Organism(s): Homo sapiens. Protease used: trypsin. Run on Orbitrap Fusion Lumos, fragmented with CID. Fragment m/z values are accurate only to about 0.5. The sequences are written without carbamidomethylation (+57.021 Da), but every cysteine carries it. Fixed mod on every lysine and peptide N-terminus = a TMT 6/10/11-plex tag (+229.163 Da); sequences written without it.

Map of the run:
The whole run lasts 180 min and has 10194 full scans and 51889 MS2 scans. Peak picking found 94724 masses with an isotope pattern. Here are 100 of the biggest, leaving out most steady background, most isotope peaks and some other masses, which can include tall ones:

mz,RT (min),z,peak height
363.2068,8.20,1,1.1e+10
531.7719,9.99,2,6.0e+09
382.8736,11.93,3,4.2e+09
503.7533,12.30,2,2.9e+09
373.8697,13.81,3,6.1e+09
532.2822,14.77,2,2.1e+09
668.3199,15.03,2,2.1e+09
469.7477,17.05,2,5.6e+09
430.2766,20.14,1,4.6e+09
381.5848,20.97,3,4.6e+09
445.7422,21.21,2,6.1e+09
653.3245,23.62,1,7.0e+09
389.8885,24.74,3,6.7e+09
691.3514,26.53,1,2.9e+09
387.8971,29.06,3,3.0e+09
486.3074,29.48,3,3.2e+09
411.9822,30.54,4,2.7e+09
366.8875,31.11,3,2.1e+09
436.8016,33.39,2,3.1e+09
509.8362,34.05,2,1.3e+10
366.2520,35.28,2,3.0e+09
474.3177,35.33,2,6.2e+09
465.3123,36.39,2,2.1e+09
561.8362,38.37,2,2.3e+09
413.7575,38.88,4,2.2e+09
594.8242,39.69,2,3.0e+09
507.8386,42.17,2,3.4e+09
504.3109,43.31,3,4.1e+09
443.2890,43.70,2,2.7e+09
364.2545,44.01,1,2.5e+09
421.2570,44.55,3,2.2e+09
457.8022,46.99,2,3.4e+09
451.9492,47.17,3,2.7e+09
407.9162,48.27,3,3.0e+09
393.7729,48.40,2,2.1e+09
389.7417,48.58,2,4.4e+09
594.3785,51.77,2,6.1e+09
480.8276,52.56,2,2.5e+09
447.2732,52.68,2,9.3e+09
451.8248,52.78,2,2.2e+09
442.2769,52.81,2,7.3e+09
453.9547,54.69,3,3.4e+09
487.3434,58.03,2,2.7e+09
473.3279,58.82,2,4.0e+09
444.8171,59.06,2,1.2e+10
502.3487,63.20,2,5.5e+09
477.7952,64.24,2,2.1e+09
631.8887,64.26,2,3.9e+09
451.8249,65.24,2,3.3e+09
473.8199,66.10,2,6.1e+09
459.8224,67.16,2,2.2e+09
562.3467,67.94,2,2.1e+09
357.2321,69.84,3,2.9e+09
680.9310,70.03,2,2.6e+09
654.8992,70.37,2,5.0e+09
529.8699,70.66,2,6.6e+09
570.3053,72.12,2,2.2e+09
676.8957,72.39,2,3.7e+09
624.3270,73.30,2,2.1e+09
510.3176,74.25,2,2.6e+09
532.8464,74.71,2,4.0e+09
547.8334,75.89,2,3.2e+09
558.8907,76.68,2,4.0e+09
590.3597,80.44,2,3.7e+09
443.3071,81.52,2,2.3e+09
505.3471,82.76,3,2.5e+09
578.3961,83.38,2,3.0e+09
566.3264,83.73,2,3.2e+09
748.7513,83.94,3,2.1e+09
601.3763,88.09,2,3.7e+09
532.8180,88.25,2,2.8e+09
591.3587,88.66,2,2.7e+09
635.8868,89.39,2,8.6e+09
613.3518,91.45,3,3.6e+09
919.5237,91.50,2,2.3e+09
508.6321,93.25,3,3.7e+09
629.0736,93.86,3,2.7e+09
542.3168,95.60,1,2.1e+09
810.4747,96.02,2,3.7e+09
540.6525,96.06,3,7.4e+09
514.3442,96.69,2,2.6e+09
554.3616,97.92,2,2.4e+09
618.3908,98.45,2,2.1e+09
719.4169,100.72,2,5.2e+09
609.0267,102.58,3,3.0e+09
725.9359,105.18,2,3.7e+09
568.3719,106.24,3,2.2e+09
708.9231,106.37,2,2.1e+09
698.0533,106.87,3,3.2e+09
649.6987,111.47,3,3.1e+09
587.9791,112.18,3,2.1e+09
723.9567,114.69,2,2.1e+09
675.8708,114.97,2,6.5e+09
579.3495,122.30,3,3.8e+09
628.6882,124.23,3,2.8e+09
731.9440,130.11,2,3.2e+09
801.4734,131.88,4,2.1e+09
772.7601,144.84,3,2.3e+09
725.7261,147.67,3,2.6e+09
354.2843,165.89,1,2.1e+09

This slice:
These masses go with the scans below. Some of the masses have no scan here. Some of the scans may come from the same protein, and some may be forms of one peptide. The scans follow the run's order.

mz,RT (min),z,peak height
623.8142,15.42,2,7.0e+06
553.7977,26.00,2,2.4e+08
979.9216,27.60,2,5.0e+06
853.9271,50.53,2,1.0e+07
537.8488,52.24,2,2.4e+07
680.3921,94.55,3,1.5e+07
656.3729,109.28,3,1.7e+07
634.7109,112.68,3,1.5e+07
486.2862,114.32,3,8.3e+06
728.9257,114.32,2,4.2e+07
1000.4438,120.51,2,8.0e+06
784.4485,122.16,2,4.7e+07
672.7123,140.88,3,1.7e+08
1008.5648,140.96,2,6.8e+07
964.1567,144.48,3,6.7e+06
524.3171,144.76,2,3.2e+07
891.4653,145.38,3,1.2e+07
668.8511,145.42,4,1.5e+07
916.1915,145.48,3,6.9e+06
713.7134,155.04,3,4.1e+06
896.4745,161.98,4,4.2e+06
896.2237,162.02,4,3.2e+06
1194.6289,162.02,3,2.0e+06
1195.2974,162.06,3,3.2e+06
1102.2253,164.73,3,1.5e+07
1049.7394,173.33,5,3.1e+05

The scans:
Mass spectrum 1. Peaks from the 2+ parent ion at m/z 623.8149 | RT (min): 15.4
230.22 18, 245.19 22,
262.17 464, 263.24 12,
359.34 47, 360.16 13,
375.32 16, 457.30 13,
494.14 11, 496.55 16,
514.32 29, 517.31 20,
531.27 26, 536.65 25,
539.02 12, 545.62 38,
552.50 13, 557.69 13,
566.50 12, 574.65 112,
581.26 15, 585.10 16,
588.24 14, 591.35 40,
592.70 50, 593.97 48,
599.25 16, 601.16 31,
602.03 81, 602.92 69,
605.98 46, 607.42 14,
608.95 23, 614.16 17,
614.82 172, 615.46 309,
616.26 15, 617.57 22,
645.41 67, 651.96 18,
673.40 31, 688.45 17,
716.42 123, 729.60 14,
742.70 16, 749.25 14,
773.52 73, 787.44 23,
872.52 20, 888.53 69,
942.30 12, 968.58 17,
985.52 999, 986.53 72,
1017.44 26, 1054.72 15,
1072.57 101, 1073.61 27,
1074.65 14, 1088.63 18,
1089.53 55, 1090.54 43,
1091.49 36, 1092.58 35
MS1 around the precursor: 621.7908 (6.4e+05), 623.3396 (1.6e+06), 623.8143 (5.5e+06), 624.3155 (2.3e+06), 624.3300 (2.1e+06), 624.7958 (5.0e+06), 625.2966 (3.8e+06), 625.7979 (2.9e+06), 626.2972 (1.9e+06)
Candidates, best first:
- ETNAAGPDSR (confidence 0.99)
From: Selenocysteine insertion sequence-binding protein 2-like (SECISBP2L, Q93073)
Peak assignments: b8 = 985.52; y2 = 262.17; precursor-18^2+ = 614.82; b5 = 716.42; b9 = 1072.57; b6 = 773.52; b8 M+1 = 986.53; y9 = 888.53; b4 = 645.41; b1 = 359.34; y7 = 673.40; y5-17 = 514.32; b9 M+1 = 1073.61; y5 = 531.27; y8 = 787.44; y2-17 = 245.19; b1 M+1 = 360.16

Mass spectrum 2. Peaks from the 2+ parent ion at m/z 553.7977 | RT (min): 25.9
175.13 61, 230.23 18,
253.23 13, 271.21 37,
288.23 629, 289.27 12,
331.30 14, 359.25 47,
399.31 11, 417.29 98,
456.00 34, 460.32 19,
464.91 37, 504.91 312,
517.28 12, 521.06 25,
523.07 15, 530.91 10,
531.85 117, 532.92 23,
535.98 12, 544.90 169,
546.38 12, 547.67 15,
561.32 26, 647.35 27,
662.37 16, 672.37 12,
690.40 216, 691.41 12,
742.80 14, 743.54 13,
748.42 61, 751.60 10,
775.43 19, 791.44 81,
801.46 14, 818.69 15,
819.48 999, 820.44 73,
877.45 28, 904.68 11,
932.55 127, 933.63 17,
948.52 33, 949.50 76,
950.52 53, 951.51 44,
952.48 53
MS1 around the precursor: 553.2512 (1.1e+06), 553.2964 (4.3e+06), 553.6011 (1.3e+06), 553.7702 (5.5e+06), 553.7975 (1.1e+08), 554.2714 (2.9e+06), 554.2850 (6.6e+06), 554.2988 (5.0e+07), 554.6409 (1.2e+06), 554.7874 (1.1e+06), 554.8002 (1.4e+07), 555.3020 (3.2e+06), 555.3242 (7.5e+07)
Candidates, best first:
- ETTEEIR (confidence 0.99)
From: Short-chain dehydrogenase/reductase 3 (DHRS3, O75911)
Peak assignments: b5 = 819.48; y2 = 288.23; b4 = 690.40; precursor-18^2+ = 544.90; b6 = 932.55; y3 = 417.29; a5 = 791.44; b5 M+1 = 820.44; y6 = 748.42; y1 = 175.13; b1 = 359.25; y2-17 = 271.21; y5 = 647.35; b3 = 561.32; b6 M+1 = 933.63; b4 M+1 = 691.41

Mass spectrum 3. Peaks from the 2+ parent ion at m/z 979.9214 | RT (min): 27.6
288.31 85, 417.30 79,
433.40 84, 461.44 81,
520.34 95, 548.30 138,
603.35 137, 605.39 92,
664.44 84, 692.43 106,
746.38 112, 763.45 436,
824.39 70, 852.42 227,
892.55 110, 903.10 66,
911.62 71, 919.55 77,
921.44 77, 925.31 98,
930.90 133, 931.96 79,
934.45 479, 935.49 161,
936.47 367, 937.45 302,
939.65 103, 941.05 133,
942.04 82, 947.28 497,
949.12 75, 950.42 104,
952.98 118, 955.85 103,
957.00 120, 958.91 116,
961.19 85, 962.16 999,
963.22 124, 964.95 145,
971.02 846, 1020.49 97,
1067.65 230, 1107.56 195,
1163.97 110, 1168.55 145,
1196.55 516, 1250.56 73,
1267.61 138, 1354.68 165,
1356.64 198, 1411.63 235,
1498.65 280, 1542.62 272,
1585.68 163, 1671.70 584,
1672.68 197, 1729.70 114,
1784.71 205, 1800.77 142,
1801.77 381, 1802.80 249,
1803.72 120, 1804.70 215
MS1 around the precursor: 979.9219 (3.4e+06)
Candidates, best first:
- GSSSGSCSQECGEELR (confidence 0.99)
From: TBC1 domain family member 8 (TBC1D8, O95759)
Peak assignments: precursor-18^2+ = 971.02; b14 = 1671.70; b10 = 1196.55; y6 = 763.45; y13 = 1498.65; b13 = 1542.62; y12 = 1411.63; b9 = 1067.65; b7 = 852.42; b15 = 1784.71; b11 = 1356.64; y15 = 1672.68; y9 = 1107.56; y11 = 1354.68; y14 = 1585.68; a10 = 1168.55; b4 = 548.30; y10 = 1267.61; y5 = 603.35; y6-17 = 746.38; y7 = 892.55; b6 = 692.43; y8 = 1020.49; a4 = 520.34; b5 = 605.39; y2 = 288.31; a6 = 664.44; a3 = 433.40; b3 = 461.44; y3 = 417.30; b8-18 = 921.44; y10-17 = 1250.56; a7 = 824.39

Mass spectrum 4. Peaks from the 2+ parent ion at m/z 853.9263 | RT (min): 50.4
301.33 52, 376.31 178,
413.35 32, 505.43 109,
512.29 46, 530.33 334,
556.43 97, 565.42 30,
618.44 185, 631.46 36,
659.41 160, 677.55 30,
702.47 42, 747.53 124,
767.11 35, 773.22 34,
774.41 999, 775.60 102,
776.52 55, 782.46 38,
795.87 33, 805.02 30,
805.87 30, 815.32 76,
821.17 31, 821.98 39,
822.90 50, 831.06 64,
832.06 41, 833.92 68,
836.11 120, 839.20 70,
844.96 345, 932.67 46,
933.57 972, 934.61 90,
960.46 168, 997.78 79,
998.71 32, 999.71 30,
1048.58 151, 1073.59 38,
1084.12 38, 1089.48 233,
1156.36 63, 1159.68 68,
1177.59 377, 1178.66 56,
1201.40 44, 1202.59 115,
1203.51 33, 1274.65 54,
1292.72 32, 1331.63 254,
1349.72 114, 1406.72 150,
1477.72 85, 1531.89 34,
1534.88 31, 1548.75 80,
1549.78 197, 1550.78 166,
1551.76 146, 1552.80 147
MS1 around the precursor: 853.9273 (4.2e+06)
Candidates, best first:
- AGGDEDGEELEK (confidence 0.99)
From: Kinesin-like protein KIF16B (KIF16B, Q96L93)
Peak assignments: b6 = 774.41; y6 = 933.57; y8 = 1177.59; precursor-18^2+ = 844.96; b4 = 530.33; b11 = 1331.63; b9 = 1089.48; y3 = 618.44; y1 = 376.31; b8 = 960.46; b5 = 659.41; y7 = 1048.58; y11 = 1406.72; y4 = 747.53; b10 = 1202.59; y10 = 1349.72; y2 = 505.43; b6 M+1 = 775.60; y6 M+1 = 934.61; y8-18 = 1159.68; y8 M+1 = 1178.66; y9-18 = 1274.65; b1 = 301.33; b4-18 = 512.29; a5 = 631.46; b10 M+1 = 1203.51; y9 = 1292.72

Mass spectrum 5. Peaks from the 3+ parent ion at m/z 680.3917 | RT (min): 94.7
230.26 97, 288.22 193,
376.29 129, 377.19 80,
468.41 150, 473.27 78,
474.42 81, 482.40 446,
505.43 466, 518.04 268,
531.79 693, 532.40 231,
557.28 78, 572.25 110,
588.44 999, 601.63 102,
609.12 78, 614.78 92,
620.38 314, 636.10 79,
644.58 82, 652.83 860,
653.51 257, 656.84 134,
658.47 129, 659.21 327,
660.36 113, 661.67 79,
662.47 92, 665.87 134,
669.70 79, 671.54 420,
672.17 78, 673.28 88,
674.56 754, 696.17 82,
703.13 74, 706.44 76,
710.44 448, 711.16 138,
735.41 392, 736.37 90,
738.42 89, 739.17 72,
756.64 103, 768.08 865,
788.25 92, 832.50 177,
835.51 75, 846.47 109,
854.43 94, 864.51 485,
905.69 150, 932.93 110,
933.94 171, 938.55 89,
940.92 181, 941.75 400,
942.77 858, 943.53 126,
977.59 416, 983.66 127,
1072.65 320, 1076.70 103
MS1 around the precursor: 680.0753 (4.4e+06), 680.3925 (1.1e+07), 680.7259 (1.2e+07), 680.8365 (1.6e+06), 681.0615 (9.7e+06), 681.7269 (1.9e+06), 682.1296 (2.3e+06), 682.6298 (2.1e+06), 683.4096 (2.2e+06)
Candidates, best first:
- KFTQVLEDDEK (confidence 0.99)
From: Sister chromatid cohesion protein PDS5 homolog B (PDS5B, Q9NTI5)
Peak assignments: b6^2+ = 588.44; b9^2+ = 768.08; b7^2+ = 652.83; precursor-18^3+ = 674.56; b5^2+ = 531.79; y5 = 864.51; y2 = 505.43; b8^2+ = 710.44; b4^2+ = 482.40; y6 = 977.59; y4 = 735.41; y3 = 620.38; b10^2+ = 832.50; y1 = 376.29; y5-18 = 846.47; y7 = 1076.70; y4 M+1 = 736.37; a2 = 706.44; b3 = 835.51

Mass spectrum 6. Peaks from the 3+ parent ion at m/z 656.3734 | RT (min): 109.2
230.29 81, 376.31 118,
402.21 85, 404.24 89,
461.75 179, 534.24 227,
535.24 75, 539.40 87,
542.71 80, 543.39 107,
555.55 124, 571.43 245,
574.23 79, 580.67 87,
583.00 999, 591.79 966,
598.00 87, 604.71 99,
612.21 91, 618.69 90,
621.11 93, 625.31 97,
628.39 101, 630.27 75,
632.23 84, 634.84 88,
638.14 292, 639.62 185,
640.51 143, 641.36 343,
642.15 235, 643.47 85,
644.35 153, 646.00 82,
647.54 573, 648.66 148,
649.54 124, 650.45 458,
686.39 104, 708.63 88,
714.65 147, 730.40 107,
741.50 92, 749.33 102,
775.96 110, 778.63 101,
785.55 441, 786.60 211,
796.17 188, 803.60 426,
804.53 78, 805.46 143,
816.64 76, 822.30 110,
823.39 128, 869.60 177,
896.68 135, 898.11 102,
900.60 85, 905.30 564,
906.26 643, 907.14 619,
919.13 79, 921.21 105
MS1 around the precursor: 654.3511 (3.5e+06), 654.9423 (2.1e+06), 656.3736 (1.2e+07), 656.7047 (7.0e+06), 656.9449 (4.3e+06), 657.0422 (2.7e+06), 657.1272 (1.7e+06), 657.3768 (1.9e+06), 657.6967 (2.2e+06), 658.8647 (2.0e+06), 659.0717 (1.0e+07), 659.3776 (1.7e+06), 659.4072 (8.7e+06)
Candidates, best first: not identified

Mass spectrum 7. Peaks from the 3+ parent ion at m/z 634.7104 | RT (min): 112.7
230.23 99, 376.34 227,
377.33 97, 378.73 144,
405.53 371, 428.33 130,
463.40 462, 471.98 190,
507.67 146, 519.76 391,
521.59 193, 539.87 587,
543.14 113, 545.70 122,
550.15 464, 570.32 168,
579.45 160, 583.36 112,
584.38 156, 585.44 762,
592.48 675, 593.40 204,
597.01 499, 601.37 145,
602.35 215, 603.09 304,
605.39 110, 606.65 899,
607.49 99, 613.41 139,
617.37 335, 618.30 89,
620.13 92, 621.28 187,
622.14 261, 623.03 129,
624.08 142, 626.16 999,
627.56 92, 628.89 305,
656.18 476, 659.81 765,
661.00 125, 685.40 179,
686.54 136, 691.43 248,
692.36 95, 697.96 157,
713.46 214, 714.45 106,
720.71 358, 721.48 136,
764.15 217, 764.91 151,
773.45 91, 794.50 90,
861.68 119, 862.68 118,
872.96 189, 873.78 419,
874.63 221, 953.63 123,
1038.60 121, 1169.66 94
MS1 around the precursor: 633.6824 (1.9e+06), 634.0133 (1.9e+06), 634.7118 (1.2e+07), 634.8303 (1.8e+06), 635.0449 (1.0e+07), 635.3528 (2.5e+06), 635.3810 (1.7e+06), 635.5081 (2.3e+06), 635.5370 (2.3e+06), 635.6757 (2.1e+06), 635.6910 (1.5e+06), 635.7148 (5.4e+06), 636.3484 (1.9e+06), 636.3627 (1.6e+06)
Candidates, best first:
- QRLEWVGLVESK (confidence 0.99)
From: Poly(A) polymerase alpha (PAPOLA, P51003)
Peak assignments: b8^2+ = 606.65; y3 = 592.48; b9^2+ = 656.18; b7^2+ = 550.15; y2 = 463.40; b10^2+ = 720.71; precursor-18^3+ = 628.89; y4 = 691.43; y1 = 376.34; b11^2+ or y11-18^2+ = 764.15; y3 M+1 = 593.40; b6^2+ = 521.59; b5^2+ or y7-18^2+ = 471.98; b4^2+ = 378.73; y6 = 861.68; y4 M+1 = 692.36; b3 = 627.56; y11^2+ = 773.45

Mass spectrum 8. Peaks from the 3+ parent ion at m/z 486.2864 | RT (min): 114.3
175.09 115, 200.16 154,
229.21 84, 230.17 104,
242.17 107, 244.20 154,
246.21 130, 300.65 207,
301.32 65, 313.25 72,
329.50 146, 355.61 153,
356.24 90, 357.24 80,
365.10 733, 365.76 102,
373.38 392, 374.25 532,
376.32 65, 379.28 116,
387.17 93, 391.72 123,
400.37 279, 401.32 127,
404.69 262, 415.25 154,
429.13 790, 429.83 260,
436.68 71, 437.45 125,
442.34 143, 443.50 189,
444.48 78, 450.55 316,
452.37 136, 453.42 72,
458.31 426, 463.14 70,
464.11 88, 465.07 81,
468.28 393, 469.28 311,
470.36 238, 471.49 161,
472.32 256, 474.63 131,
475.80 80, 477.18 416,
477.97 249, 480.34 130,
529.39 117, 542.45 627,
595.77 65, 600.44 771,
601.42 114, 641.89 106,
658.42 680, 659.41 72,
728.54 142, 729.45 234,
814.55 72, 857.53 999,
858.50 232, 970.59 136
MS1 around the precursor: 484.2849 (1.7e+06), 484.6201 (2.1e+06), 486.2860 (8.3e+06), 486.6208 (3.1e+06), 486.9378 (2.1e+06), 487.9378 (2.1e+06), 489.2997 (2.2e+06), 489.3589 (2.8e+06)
Candidates, best first:
- WLEAQIIQAR (confidence 0.99)
From: Coiled-coil and C2 domain-containing protein 1B (CC2D1B, Q5T0F9)
Peak assignments: b5 = 857.53; b5^2+ = 429.13; y5 = 600.44; y6^2+ = 365.10; b3 = 658.42; b7^2+ = 542.45; y3 = 374.25; y7^2+ = 400.37; b4 = 729.45; b5 M+1 = 858.50; y5^2+ = 300.65; y4^2+ = 244.20; y6 = 728.54; b6 = 970.59; y2 = 246.21; precursor-18^3+ = 480.34; b2 = 529.39; y1 = 175.09; y5 M+1 = 601.42; b9^2+ = 641.89; y2-17 = 229.21; b3 M+1 = 659.41

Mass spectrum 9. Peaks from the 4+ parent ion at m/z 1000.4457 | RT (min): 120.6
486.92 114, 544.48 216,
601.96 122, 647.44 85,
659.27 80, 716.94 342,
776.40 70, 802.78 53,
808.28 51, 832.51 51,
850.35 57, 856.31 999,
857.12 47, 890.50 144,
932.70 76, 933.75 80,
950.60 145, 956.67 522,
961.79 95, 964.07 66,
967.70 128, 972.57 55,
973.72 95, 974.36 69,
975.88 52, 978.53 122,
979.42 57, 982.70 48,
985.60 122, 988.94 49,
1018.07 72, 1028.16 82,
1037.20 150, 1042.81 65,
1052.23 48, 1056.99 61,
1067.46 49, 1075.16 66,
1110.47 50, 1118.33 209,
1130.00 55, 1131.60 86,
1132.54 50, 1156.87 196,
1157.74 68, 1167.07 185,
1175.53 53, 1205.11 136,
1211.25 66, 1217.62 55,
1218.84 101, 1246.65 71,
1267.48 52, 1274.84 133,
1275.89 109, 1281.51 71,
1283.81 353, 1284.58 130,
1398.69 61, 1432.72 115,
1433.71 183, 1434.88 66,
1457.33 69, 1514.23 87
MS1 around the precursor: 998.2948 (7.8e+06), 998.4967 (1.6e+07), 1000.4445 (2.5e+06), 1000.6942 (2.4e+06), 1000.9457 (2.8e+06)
Candidates, best first:
- DGEGRIDDDDDERENFEITDWDLQNEFNPNR as its M+1 isotope (confidence 0.98)
From: Tuftelin-interacting protein 11 (TFIP11, Q9UBB9)
Peak assignments: y20^3+ or b20^3+ = 856.31; b22^3+ = 956.67; y20^2+ or b20^2+ = 1283.81; b11^2+ or y11^2+ = 716.94; b8^2+ = 544.48; y28^3+ = 1156.87; b24^3+ = 1037.20; y7 = 890.50; b28^3+ = 1205.11; b20-18^2+ or y20-18^2+ = 1274.84; b9^2+ = 601.96; y11 or b11 = 1432.72; b7^2+ = 486.92; y30^3+ or y19^2+ = 1218.84; y9 = 1131.60; y5 = 647.44; b10^2+ = 659.27; y10 = 1246.65; y6 = 776.40; y22^2+ = 1398.69; b7 = 972.57; b18^2+ = 1175.53; y9 M+1 = 1132.54

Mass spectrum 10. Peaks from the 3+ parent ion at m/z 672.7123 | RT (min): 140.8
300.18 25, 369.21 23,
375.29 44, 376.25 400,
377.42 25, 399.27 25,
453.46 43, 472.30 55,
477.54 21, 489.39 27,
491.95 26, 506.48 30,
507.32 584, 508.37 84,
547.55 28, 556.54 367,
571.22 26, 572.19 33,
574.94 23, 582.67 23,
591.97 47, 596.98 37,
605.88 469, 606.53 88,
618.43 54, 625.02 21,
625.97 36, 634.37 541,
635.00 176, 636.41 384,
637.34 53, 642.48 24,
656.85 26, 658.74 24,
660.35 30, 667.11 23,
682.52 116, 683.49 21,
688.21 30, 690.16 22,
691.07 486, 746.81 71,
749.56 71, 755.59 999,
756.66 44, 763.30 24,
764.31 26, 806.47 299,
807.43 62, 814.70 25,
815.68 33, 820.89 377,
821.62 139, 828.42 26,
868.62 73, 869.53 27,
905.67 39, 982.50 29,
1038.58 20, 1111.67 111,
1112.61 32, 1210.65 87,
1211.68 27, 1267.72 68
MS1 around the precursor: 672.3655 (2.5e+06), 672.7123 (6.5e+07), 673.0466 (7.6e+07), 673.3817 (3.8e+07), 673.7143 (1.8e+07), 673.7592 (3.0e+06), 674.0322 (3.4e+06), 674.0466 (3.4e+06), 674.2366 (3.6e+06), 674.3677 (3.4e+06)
Candidates, best first:
- LEPIWNEVGLEMK (confidence 0.99)
From: Protein disulfide-isomerase TMX3 (TMX3, Q96JJ7)
Peak assignments: b11^2+ = 755.59; y2 = 507.32; b9^2+ = 634.37; b10^2+ = 691.07; b8^2+ = 605.88; y1 = 376.25; y3 = 636.41; b12^2+ = 820.89; b7^2+ = 556.54; y5 = 806.47; b4 = 682.52; b7 = 1111.67; b8 = 1210.65; y2 M+1 = 508.37; b5 = 868.62; y4 = 749.56; b9 = 1267.72; y5 M+1 = 807.43; b2 = 472.30; y3-18 = 618.43; y3 M+1 = 637.34; y4^2+ = 375.29; y6^2+ = 453.46; y6 = 905.67; b7 M+1 = 1112.61; b6 = 982.50; b8 M+1 = 1211.68; b5 M+1 = 869.53; b6^2+ = 491.95; y1 M+1 = 377.42; y8^2+ = 574.94; b4 M+1 = 683.49

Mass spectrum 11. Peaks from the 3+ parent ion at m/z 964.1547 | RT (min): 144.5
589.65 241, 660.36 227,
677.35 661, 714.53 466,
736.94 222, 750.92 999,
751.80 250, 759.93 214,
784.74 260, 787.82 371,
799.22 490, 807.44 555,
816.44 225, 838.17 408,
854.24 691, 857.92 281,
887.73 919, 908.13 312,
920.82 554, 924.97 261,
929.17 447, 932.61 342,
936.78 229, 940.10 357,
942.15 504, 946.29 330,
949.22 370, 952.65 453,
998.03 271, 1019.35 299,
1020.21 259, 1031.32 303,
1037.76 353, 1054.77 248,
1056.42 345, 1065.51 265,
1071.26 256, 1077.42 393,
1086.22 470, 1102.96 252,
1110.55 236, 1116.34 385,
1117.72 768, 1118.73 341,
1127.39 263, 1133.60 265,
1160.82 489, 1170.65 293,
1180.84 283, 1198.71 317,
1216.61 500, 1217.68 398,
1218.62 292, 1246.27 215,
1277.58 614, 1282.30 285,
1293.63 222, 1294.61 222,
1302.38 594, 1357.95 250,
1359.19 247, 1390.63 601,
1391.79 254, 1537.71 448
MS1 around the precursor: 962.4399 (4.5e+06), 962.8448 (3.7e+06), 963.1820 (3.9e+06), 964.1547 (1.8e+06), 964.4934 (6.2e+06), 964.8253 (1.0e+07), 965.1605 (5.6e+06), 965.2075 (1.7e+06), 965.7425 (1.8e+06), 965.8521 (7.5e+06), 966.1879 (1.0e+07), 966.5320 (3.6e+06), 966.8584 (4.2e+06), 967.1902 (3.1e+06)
Candidates, best first:
- LLLNGFDDVHFLGSNVMEEQDLR (confidence 0.99)
From: Ankyrin repeat and SAM domain-containing protein 1A (ANKS1A, Q92625)
Peak assignments: b11^2+ = 750.92; y15^2+ or b6 = 887.73; b8 = 1117.72; b10^2+ = 677.35; y11 = 1277.58; y12 = 1390.63; b21^2+ = 1302.38; b12^2+ = 807.44; b9 = 1216.61; y13 = 1537.71; y14^2+ = 838.17; b9 M+1 = 1217.68; b18^2+ = 1116.34; b8 M+1 = 1118.73; y8 = 1019.35; b19^2+ = 1180.84; y9 = 1133.60; y12 M+1 = 1391.79; b15^2+ = 936.78; y5 = 660.36; y19^3+ = 736.94

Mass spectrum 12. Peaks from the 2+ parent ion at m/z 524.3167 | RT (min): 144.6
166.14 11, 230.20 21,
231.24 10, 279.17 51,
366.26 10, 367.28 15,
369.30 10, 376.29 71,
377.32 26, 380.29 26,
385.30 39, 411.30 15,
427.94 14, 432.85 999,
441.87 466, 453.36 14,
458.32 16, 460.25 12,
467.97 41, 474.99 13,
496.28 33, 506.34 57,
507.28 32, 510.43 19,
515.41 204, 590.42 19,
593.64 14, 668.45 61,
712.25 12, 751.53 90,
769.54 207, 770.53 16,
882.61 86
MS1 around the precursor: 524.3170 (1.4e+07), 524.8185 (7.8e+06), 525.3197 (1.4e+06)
Candidates, best first:
- DLPLTLF (confidence 0.75)
From: Ribokinase (RBKS, Q9H477), if the peptide is right
Peak assignments: b5 = 769.54; precursor-18^2+ = 515.41; b5-18 = 751.53; b6 = 882.61; b4 = 668.45; y2 = 279.17; y3 = 380.29; b5 M+1 = 770.53; y1 = 166.14

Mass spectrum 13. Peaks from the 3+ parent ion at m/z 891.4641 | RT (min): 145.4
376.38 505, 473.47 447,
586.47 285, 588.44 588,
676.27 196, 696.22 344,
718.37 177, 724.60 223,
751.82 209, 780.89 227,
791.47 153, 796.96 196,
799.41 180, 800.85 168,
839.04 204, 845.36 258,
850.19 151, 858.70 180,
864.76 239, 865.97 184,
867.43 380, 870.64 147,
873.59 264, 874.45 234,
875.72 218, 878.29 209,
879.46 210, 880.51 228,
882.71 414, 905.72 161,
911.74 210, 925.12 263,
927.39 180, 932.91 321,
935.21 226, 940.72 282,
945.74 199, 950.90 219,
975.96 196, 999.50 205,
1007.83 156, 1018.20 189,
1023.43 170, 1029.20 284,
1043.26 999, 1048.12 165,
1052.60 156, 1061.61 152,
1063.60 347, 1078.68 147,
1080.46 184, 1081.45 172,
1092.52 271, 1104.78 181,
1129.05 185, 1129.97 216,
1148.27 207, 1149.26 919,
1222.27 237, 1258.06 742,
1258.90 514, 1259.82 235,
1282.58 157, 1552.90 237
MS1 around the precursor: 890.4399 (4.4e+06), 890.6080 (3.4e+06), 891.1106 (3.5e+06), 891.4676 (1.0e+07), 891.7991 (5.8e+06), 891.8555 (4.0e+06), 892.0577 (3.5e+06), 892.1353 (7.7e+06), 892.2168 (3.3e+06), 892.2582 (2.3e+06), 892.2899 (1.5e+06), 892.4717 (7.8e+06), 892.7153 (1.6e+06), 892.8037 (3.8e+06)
Candidates, best first:
- WMEQFEMAMSNIKPDK (confidence 0.99)
From: Guanine nucleotide exchange factor VAV2 (VAV2, P52735)
Peak assignments: b13^2+ = 1043.26; b15^2+ = 1149.26; y3 = 588.44; y1 = 376.38; y4^2+ = 473.47; y14^2+ = 1063.60; y8^2+ = 696.22; b12^2+ = 864.76; y12^2+ = 935.21; y13^2+ = 999.50; y4 = 945.74; y10^2+ = 796.96; b3 = 676.27; y15^2+ = 1129.05; b6 = 1080.46; b8 = 1282.58; a6 = 1052.60

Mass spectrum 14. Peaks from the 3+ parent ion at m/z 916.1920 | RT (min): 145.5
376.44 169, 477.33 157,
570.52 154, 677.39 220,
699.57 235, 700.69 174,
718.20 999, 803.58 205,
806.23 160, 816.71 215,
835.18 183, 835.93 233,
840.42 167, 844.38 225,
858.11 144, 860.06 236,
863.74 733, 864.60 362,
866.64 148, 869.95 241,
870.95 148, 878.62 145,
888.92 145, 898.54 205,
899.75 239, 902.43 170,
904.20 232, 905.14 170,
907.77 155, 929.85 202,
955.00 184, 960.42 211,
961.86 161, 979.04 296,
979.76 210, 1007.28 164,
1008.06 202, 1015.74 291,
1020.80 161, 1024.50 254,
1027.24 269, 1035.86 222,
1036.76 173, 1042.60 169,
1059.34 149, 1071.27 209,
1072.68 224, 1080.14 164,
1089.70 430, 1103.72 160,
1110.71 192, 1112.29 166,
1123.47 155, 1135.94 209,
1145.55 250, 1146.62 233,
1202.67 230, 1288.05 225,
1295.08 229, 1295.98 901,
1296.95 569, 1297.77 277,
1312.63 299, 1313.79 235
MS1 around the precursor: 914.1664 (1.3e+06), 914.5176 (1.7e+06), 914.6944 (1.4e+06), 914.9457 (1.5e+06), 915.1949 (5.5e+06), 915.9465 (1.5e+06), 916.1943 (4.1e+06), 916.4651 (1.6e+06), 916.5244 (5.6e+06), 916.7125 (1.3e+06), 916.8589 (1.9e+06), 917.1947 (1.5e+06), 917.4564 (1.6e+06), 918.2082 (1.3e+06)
Candidates, best first:
- NLIEQLEQDKGMVIAETK (confidence 0.99)
From: Golgin subfamily A member 4 (GOLGA4, Q13439)
Peak assignments: y9^2+ = 718.20; b11^2+ = 863.74; b9 = 1312.63; b13^2+ = 979.04; y14^2+ = 1024.50; y16^2+ = 1145.55; b4 = 699.57; b9 M+1 = 1313.79; y12^2+ = 904.20; y17^2+ = 1202.67; b14^2+ = 1035.86; y4 = 677.39; y13^2+ = 960.42; b16^2+ = 1135.94; b15^2+ = 1071.27; b12^2+ = 929.85; y1 = 376.44; y2 = 477.33; b3 = 570.52

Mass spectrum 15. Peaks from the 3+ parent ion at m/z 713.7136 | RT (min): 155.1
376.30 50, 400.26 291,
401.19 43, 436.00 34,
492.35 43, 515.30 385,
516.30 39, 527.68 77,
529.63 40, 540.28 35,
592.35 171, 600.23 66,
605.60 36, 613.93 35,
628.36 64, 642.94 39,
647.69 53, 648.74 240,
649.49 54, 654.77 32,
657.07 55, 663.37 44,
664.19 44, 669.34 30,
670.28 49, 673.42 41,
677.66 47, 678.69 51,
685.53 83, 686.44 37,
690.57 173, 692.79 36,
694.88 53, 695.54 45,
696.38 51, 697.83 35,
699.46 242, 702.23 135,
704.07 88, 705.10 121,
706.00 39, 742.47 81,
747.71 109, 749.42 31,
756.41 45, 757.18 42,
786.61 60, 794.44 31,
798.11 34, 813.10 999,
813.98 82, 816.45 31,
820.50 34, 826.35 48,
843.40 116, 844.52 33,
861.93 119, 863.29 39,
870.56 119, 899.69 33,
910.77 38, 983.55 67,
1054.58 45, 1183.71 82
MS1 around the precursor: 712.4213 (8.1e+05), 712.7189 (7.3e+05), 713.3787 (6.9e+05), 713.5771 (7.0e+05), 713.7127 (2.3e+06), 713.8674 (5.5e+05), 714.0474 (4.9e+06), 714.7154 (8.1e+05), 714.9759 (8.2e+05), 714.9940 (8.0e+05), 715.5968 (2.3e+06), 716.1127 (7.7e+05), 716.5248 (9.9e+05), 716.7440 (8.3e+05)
Candidates, best first:
- DWPEILAELTNLDPQR (confidence 0.99)
From: Krev interaction trapped protein 1 (KRIT1, O00522)
Peak assignments: b12^2+ = 813.10; y4 = 515.30; y3 = 400.26; b10^2+ = 699.46; b9^2+ = 648.74; b10-18^2+ = 690.57; b8^2+ = 592.35; b13-18^2+ or b13-17^2+ = 861.93; b5 or b13^2+ = 870.56; y7 = 843.40; b11-18^2+ or y13-18^2+ = 747.71; b8 = 1183.71; y6 = 742.47; b6 = 983.55; b7 = 1054.58; y3 M+1 = 401.19; y4 M+1 = 516.30; y7 M+1 = 844.52

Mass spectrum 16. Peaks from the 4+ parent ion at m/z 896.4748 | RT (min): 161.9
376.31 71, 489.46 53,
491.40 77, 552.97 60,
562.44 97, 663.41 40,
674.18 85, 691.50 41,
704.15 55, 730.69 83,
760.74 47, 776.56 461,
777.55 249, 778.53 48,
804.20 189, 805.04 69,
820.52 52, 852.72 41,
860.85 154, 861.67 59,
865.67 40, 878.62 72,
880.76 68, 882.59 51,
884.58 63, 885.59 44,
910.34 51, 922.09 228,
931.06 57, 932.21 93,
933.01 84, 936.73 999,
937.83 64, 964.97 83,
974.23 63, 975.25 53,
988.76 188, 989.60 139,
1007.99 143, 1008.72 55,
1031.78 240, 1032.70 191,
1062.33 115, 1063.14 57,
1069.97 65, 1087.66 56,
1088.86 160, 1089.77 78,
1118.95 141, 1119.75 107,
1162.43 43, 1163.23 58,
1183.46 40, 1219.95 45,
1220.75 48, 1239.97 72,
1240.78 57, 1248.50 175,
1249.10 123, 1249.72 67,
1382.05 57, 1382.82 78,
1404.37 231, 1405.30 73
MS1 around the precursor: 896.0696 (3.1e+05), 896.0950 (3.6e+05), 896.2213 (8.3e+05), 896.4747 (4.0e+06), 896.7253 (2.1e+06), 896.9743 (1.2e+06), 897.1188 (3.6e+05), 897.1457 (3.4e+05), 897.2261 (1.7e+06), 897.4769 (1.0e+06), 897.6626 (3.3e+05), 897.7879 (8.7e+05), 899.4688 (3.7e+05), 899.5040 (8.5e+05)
Candidates, best first:
- ANFTLPDVGDFLDEVLFIELQREEADK as its M+1 isotope (confidence 0.85)
- ANFTLPDVGDFLDEVLFIELQ(deam)REEADK (confidence 0.15)
From: Heterogeneous nuclear ribonucleoprotein U-like protein 1 (HNRNPUL1, Q9BUJ2)
Peak assignments for the first candidate: b5 = 776.56; b5 M+1 = 777.55; y11^2+ = 804.20; b16^2+ or b7 = 988.76; y19^2+ = 1248.50; y16^2+ = 1088.86; y12^2+ = 860.85; y24^3+ = 1007.99; b18^2+ = 1118.95; b17^2+ = 1062.33; y3 or b3 = 562.44; b15^2+ = 932.21; y9^2+ = 674.18; y10^2+ = 730.69; y2 = 491.40; y1 = 376.31; y7^2+ = 552.97; b22^2+ = 1382.05; y5 = 820.52; y13^2+ = 910.34; b14^2+ = 882.59; y18^2+ = 1219.95; y17^2+ = 1162.43; y4 = 691.50; b4 = 663.41

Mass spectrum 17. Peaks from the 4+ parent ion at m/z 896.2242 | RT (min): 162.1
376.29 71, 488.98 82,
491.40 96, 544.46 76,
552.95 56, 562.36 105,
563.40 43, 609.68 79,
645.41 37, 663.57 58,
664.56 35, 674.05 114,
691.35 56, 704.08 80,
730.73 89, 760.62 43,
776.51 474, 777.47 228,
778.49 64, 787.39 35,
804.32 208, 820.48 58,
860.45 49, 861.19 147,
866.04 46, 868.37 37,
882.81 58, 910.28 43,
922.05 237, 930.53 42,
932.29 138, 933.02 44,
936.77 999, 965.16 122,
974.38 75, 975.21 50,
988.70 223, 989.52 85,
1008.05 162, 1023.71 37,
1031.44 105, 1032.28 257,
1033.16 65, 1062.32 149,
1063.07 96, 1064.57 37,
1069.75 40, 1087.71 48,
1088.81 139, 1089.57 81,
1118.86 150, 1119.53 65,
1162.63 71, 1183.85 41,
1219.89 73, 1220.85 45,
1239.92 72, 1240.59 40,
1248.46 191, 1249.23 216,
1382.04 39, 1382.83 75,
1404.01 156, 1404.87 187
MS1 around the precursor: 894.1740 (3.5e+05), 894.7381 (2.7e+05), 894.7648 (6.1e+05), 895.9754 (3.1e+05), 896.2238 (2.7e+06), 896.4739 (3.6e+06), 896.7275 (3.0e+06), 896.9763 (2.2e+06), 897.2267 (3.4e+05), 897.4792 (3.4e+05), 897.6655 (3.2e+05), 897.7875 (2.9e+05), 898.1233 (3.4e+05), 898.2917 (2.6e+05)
Candidates, best first:
- ANFTLPDVGDFLDEVLFIELQREEADK (confidence 0.99)
From: Heterogeneous nuclear ribonucleoprotein U-like protein 1 (HNRNPUL1, Q9BUJ2)
Peak assignments: b5 = 776.51; y15^2+ = 1032.28; b5 M+1 = 777.47; b16^2+ or b7 = 988.70; y11^2+ = 804.32; y19^2+ = 1248.46; y22^2+ = 1404.01; b18^2+ = 1118.86; b17^2+ = 1062.32; y16^2+ = 1088.81; b15^2+ = 932.29; y9^2+ = 674.05; y3 or b3 = 562.36; y2 = 491.40; y10^2+ = 730.73; y6^2+ = 488.98; b11^2+ = 704.08; y18^2+ = 1219.89; y1 = 376.29; y5 = 820.48; y7^2+ = 552.95; y4 = 691.35; y13^2+ = 910.28; b4-18 = 645.41

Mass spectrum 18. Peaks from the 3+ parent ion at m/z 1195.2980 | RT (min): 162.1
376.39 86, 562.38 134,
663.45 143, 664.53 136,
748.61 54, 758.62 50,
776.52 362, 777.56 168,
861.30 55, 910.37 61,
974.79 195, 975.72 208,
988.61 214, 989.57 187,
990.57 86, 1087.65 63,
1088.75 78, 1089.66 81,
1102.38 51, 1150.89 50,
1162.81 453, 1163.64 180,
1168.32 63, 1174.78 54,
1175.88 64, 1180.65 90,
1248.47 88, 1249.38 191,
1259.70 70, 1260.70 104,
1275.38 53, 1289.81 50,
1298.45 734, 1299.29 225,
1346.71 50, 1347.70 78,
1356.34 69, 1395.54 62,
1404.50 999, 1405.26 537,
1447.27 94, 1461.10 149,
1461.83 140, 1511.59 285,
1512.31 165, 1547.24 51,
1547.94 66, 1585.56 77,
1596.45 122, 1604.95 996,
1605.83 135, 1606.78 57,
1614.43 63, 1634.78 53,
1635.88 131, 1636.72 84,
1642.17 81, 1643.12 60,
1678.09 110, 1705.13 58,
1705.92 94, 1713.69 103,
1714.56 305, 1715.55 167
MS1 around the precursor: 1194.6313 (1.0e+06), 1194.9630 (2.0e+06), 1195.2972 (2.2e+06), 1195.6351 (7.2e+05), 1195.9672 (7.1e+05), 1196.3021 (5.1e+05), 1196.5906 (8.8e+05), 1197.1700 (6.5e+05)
Candidates, best first:
- ANFTLPDVGDFLDEVLFIELQ(deam)REEADK as its M+1 isotope (confidence 0.60)
- ANFTLPDVGDFLDEVLFIELQREEADK as its M+2 isotope (confidence 0.25)
From: Heterogeneous nuclear ribonucleoprotein U-like protein 1 (HNRNPUL1, Q9BUJ2)
Peak assignments for the first candidate: y22^2+ = 1404.50; y20^2+ = 1298.45; y17^2+ = 1162.81; b5 = 776.52; y24^2+ or b24^2+ = 1511.59; b7 = 988.61; b5 M+1 = 777.56; y23^2+ = 1461.10; b4 = 663.45; y3 or b3 = 562.38; y19^2+ = 1248.47; y1 = 376.39; y26^2+ = 1642.17; y9 = 1347.70; b10 = 1259.70; y12^2+ = 861.30; a5 = 748.61; b13 = 1634.78; b5-18 = 758.62; y21-18^2+ = 1346.71

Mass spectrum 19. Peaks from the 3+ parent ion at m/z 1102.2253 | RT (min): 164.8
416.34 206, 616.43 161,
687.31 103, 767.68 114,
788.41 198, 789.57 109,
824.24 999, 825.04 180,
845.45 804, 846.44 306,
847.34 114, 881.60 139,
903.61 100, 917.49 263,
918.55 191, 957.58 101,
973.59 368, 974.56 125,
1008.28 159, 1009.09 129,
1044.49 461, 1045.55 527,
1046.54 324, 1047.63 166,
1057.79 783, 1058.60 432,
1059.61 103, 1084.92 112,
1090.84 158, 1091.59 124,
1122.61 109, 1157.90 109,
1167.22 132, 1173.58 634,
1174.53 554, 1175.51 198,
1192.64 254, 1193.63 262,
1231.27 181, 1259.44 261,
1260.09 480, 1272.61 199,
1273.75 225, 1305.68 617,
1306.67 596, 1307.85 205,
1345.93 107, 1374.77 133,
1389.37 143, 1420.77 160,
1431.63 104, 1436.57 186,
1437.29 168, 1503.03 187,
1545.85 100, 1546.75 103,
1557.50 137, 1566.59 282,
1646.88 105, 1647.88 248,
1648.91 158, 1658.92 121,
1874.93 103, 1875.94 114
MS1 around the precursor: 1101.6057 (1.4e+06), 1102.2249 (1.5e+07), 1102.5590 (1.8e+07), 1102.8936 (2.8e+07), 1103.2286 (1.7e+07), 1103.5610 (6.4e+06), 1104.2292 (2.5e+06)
Candidates, best first:
- NVEDMVQFINNILDGTVEAQGGDSILQR (confidence 0.99)
From: Protein disulfide-isomerase TMX3 (TMX3, Q96JJ7)
Peak assignments: y8 = 845.45; y11 = 1173.58; b9 = 1305.68; b9 M+1 = 1306.67; y11 M+1 = 1174.53; b7 = 1045.55; y10 = 1044.49; y9 = 973.59; b7 M+1 = 1046.54; y8 M+1 = 846.44; b6 = 917.49; b21^2+ = 1259.44; b8 = 1192.64; y3 = 416.34; y12 = 1272.61; y7 = 788.41; b6 M+1 = 918.55; y5 = 616.43; y9 M+1 = 974.56; y16 = 1658.92; b14 M+1 = 1875.94; y7 M+1 = 789.57; b12 = 1646.88; y26^2+ = 1431.63; b4 = 687.31; y15 M+1 = 1546.75; b14 = 1874.93; b15-18^2+ = 957.58; y15 = 1545.85

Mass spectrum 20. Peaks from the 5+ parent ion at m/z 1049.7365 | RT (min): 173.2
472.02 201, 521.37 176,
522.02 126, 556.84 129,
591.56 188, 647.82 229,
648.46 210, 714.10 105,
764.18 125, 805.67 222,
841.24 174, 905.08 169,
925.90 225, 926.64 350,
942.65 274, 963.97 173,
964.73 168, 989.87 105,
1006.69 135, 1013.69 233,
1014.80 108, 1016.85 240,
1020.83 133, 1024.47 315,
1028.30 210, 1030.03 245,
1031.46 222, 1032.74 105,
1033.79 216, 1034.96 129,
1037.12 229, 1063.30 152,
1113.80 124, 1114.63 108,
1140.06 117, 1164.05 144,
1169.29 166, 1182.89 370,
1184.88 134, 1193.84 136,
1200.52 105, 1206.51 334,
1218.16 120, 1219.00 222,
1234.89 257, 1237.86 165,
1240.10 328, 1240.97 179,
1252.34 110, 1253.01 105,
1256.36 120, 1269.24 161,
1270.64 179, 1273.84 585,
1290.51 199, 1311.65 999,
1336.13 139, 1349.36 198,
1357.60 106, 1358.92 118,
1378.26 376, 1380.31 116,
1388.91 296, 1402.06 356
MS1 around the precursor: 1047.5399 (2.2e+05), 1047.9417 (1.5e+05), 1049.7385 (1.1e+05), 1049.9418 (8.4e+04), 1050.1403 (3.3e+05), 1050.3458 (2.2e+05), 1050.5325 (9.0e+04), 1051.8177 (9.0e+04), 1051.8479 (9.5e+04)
Candidates, best first: unidentified

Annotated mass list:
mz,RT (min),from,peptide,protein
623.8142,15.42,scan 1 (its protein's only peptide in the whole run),ETNAAGPDSR,SECISBP2L (rests on one peptide)
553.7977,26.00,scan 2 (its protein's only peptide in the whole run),ETTEEIR,DHRS3 (rests on one peptide)
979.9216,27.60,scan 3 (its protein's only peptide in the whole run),GSSSGSCSQECGEELR,TBC1D8 (rests on one peptide)
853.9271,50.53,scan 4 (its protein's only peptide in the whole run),AGGDEDGEELEK,KIF16B (rests on one peptide)
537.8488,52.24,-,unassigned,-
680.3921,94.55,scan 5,KFTQVLEDDEK,PDS5B
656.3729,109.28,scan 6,unassigned,-
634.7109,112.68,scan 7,QRLEWVGLVESK,PAPOLA
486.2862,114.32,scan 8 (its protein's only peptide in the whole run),WLEAQIIQAR,CC2D1B (rests on one peptide)
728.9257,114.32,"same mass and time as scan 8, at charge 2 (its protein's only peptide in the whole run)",WLEAQIIQAR,CC2D1B (rests on one peptide)
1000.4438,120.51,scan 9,DGEGRIDDDDDERENFEITDWDLQNEFNPNR as its M+1 isotope,TFIP11
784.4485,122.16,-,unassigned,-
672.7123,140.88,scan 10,LEPIWNEVGLEMK,TMX3
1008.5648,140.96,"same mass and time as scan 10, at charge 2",LEPIWNEVGLEMK,TMX3
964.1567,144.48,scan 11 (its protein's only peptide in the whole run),LLLNGFDDVHFLGSNVMEEQDLR,ANKS1A (rests on one peptide)
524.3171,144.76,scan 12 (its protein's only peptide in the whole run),DLPLTLF (uncertain),"RBKS, if the peptide is right (rests on one peptide)"
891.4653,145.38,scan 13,WMEQFEMAMSNIKPDK,VAV2
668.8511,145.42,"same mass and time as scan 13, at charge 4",WMEQFEMAMSNIKPDK,VAV2
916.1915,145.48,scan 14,NLIEQLEQDKGMVIAETK,GOLGA4
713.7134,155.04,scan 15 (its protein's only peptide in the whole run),DWPEILAELTNLDPQR,KRIT1 (rests on one peptide)
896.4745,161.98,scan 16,ANFTLPDVGDFLDEVLFIELQREEADK as its M+1 isotope,HNRNPUL1
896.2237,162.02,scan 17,ANFTLPDVGDFLDEVLFIELQREEADK,HNRNPUL1
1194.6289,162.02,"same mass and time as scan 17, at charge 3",ANFTLPDVGDFLDEVLFIELQREEADK,HNRNPUL1
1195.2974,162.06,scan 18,ANFTLPDVGDFLDEVLFIELQ(deam)REEADK as its M+1 isotope (uncertain),HNRNPUL1
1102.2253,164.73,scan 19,NVEDMVQFINNILDGTVEAQGGDSILQR,TMX3
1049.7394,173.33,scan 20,unassigned,-

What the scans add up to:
- Scans 10 and 19: 2 peptides of Protein disulfide-isomerase TMX3 (TMX3, Q96JJ7). These scans cover residues 59-71 and 328-355 of its 454 residues.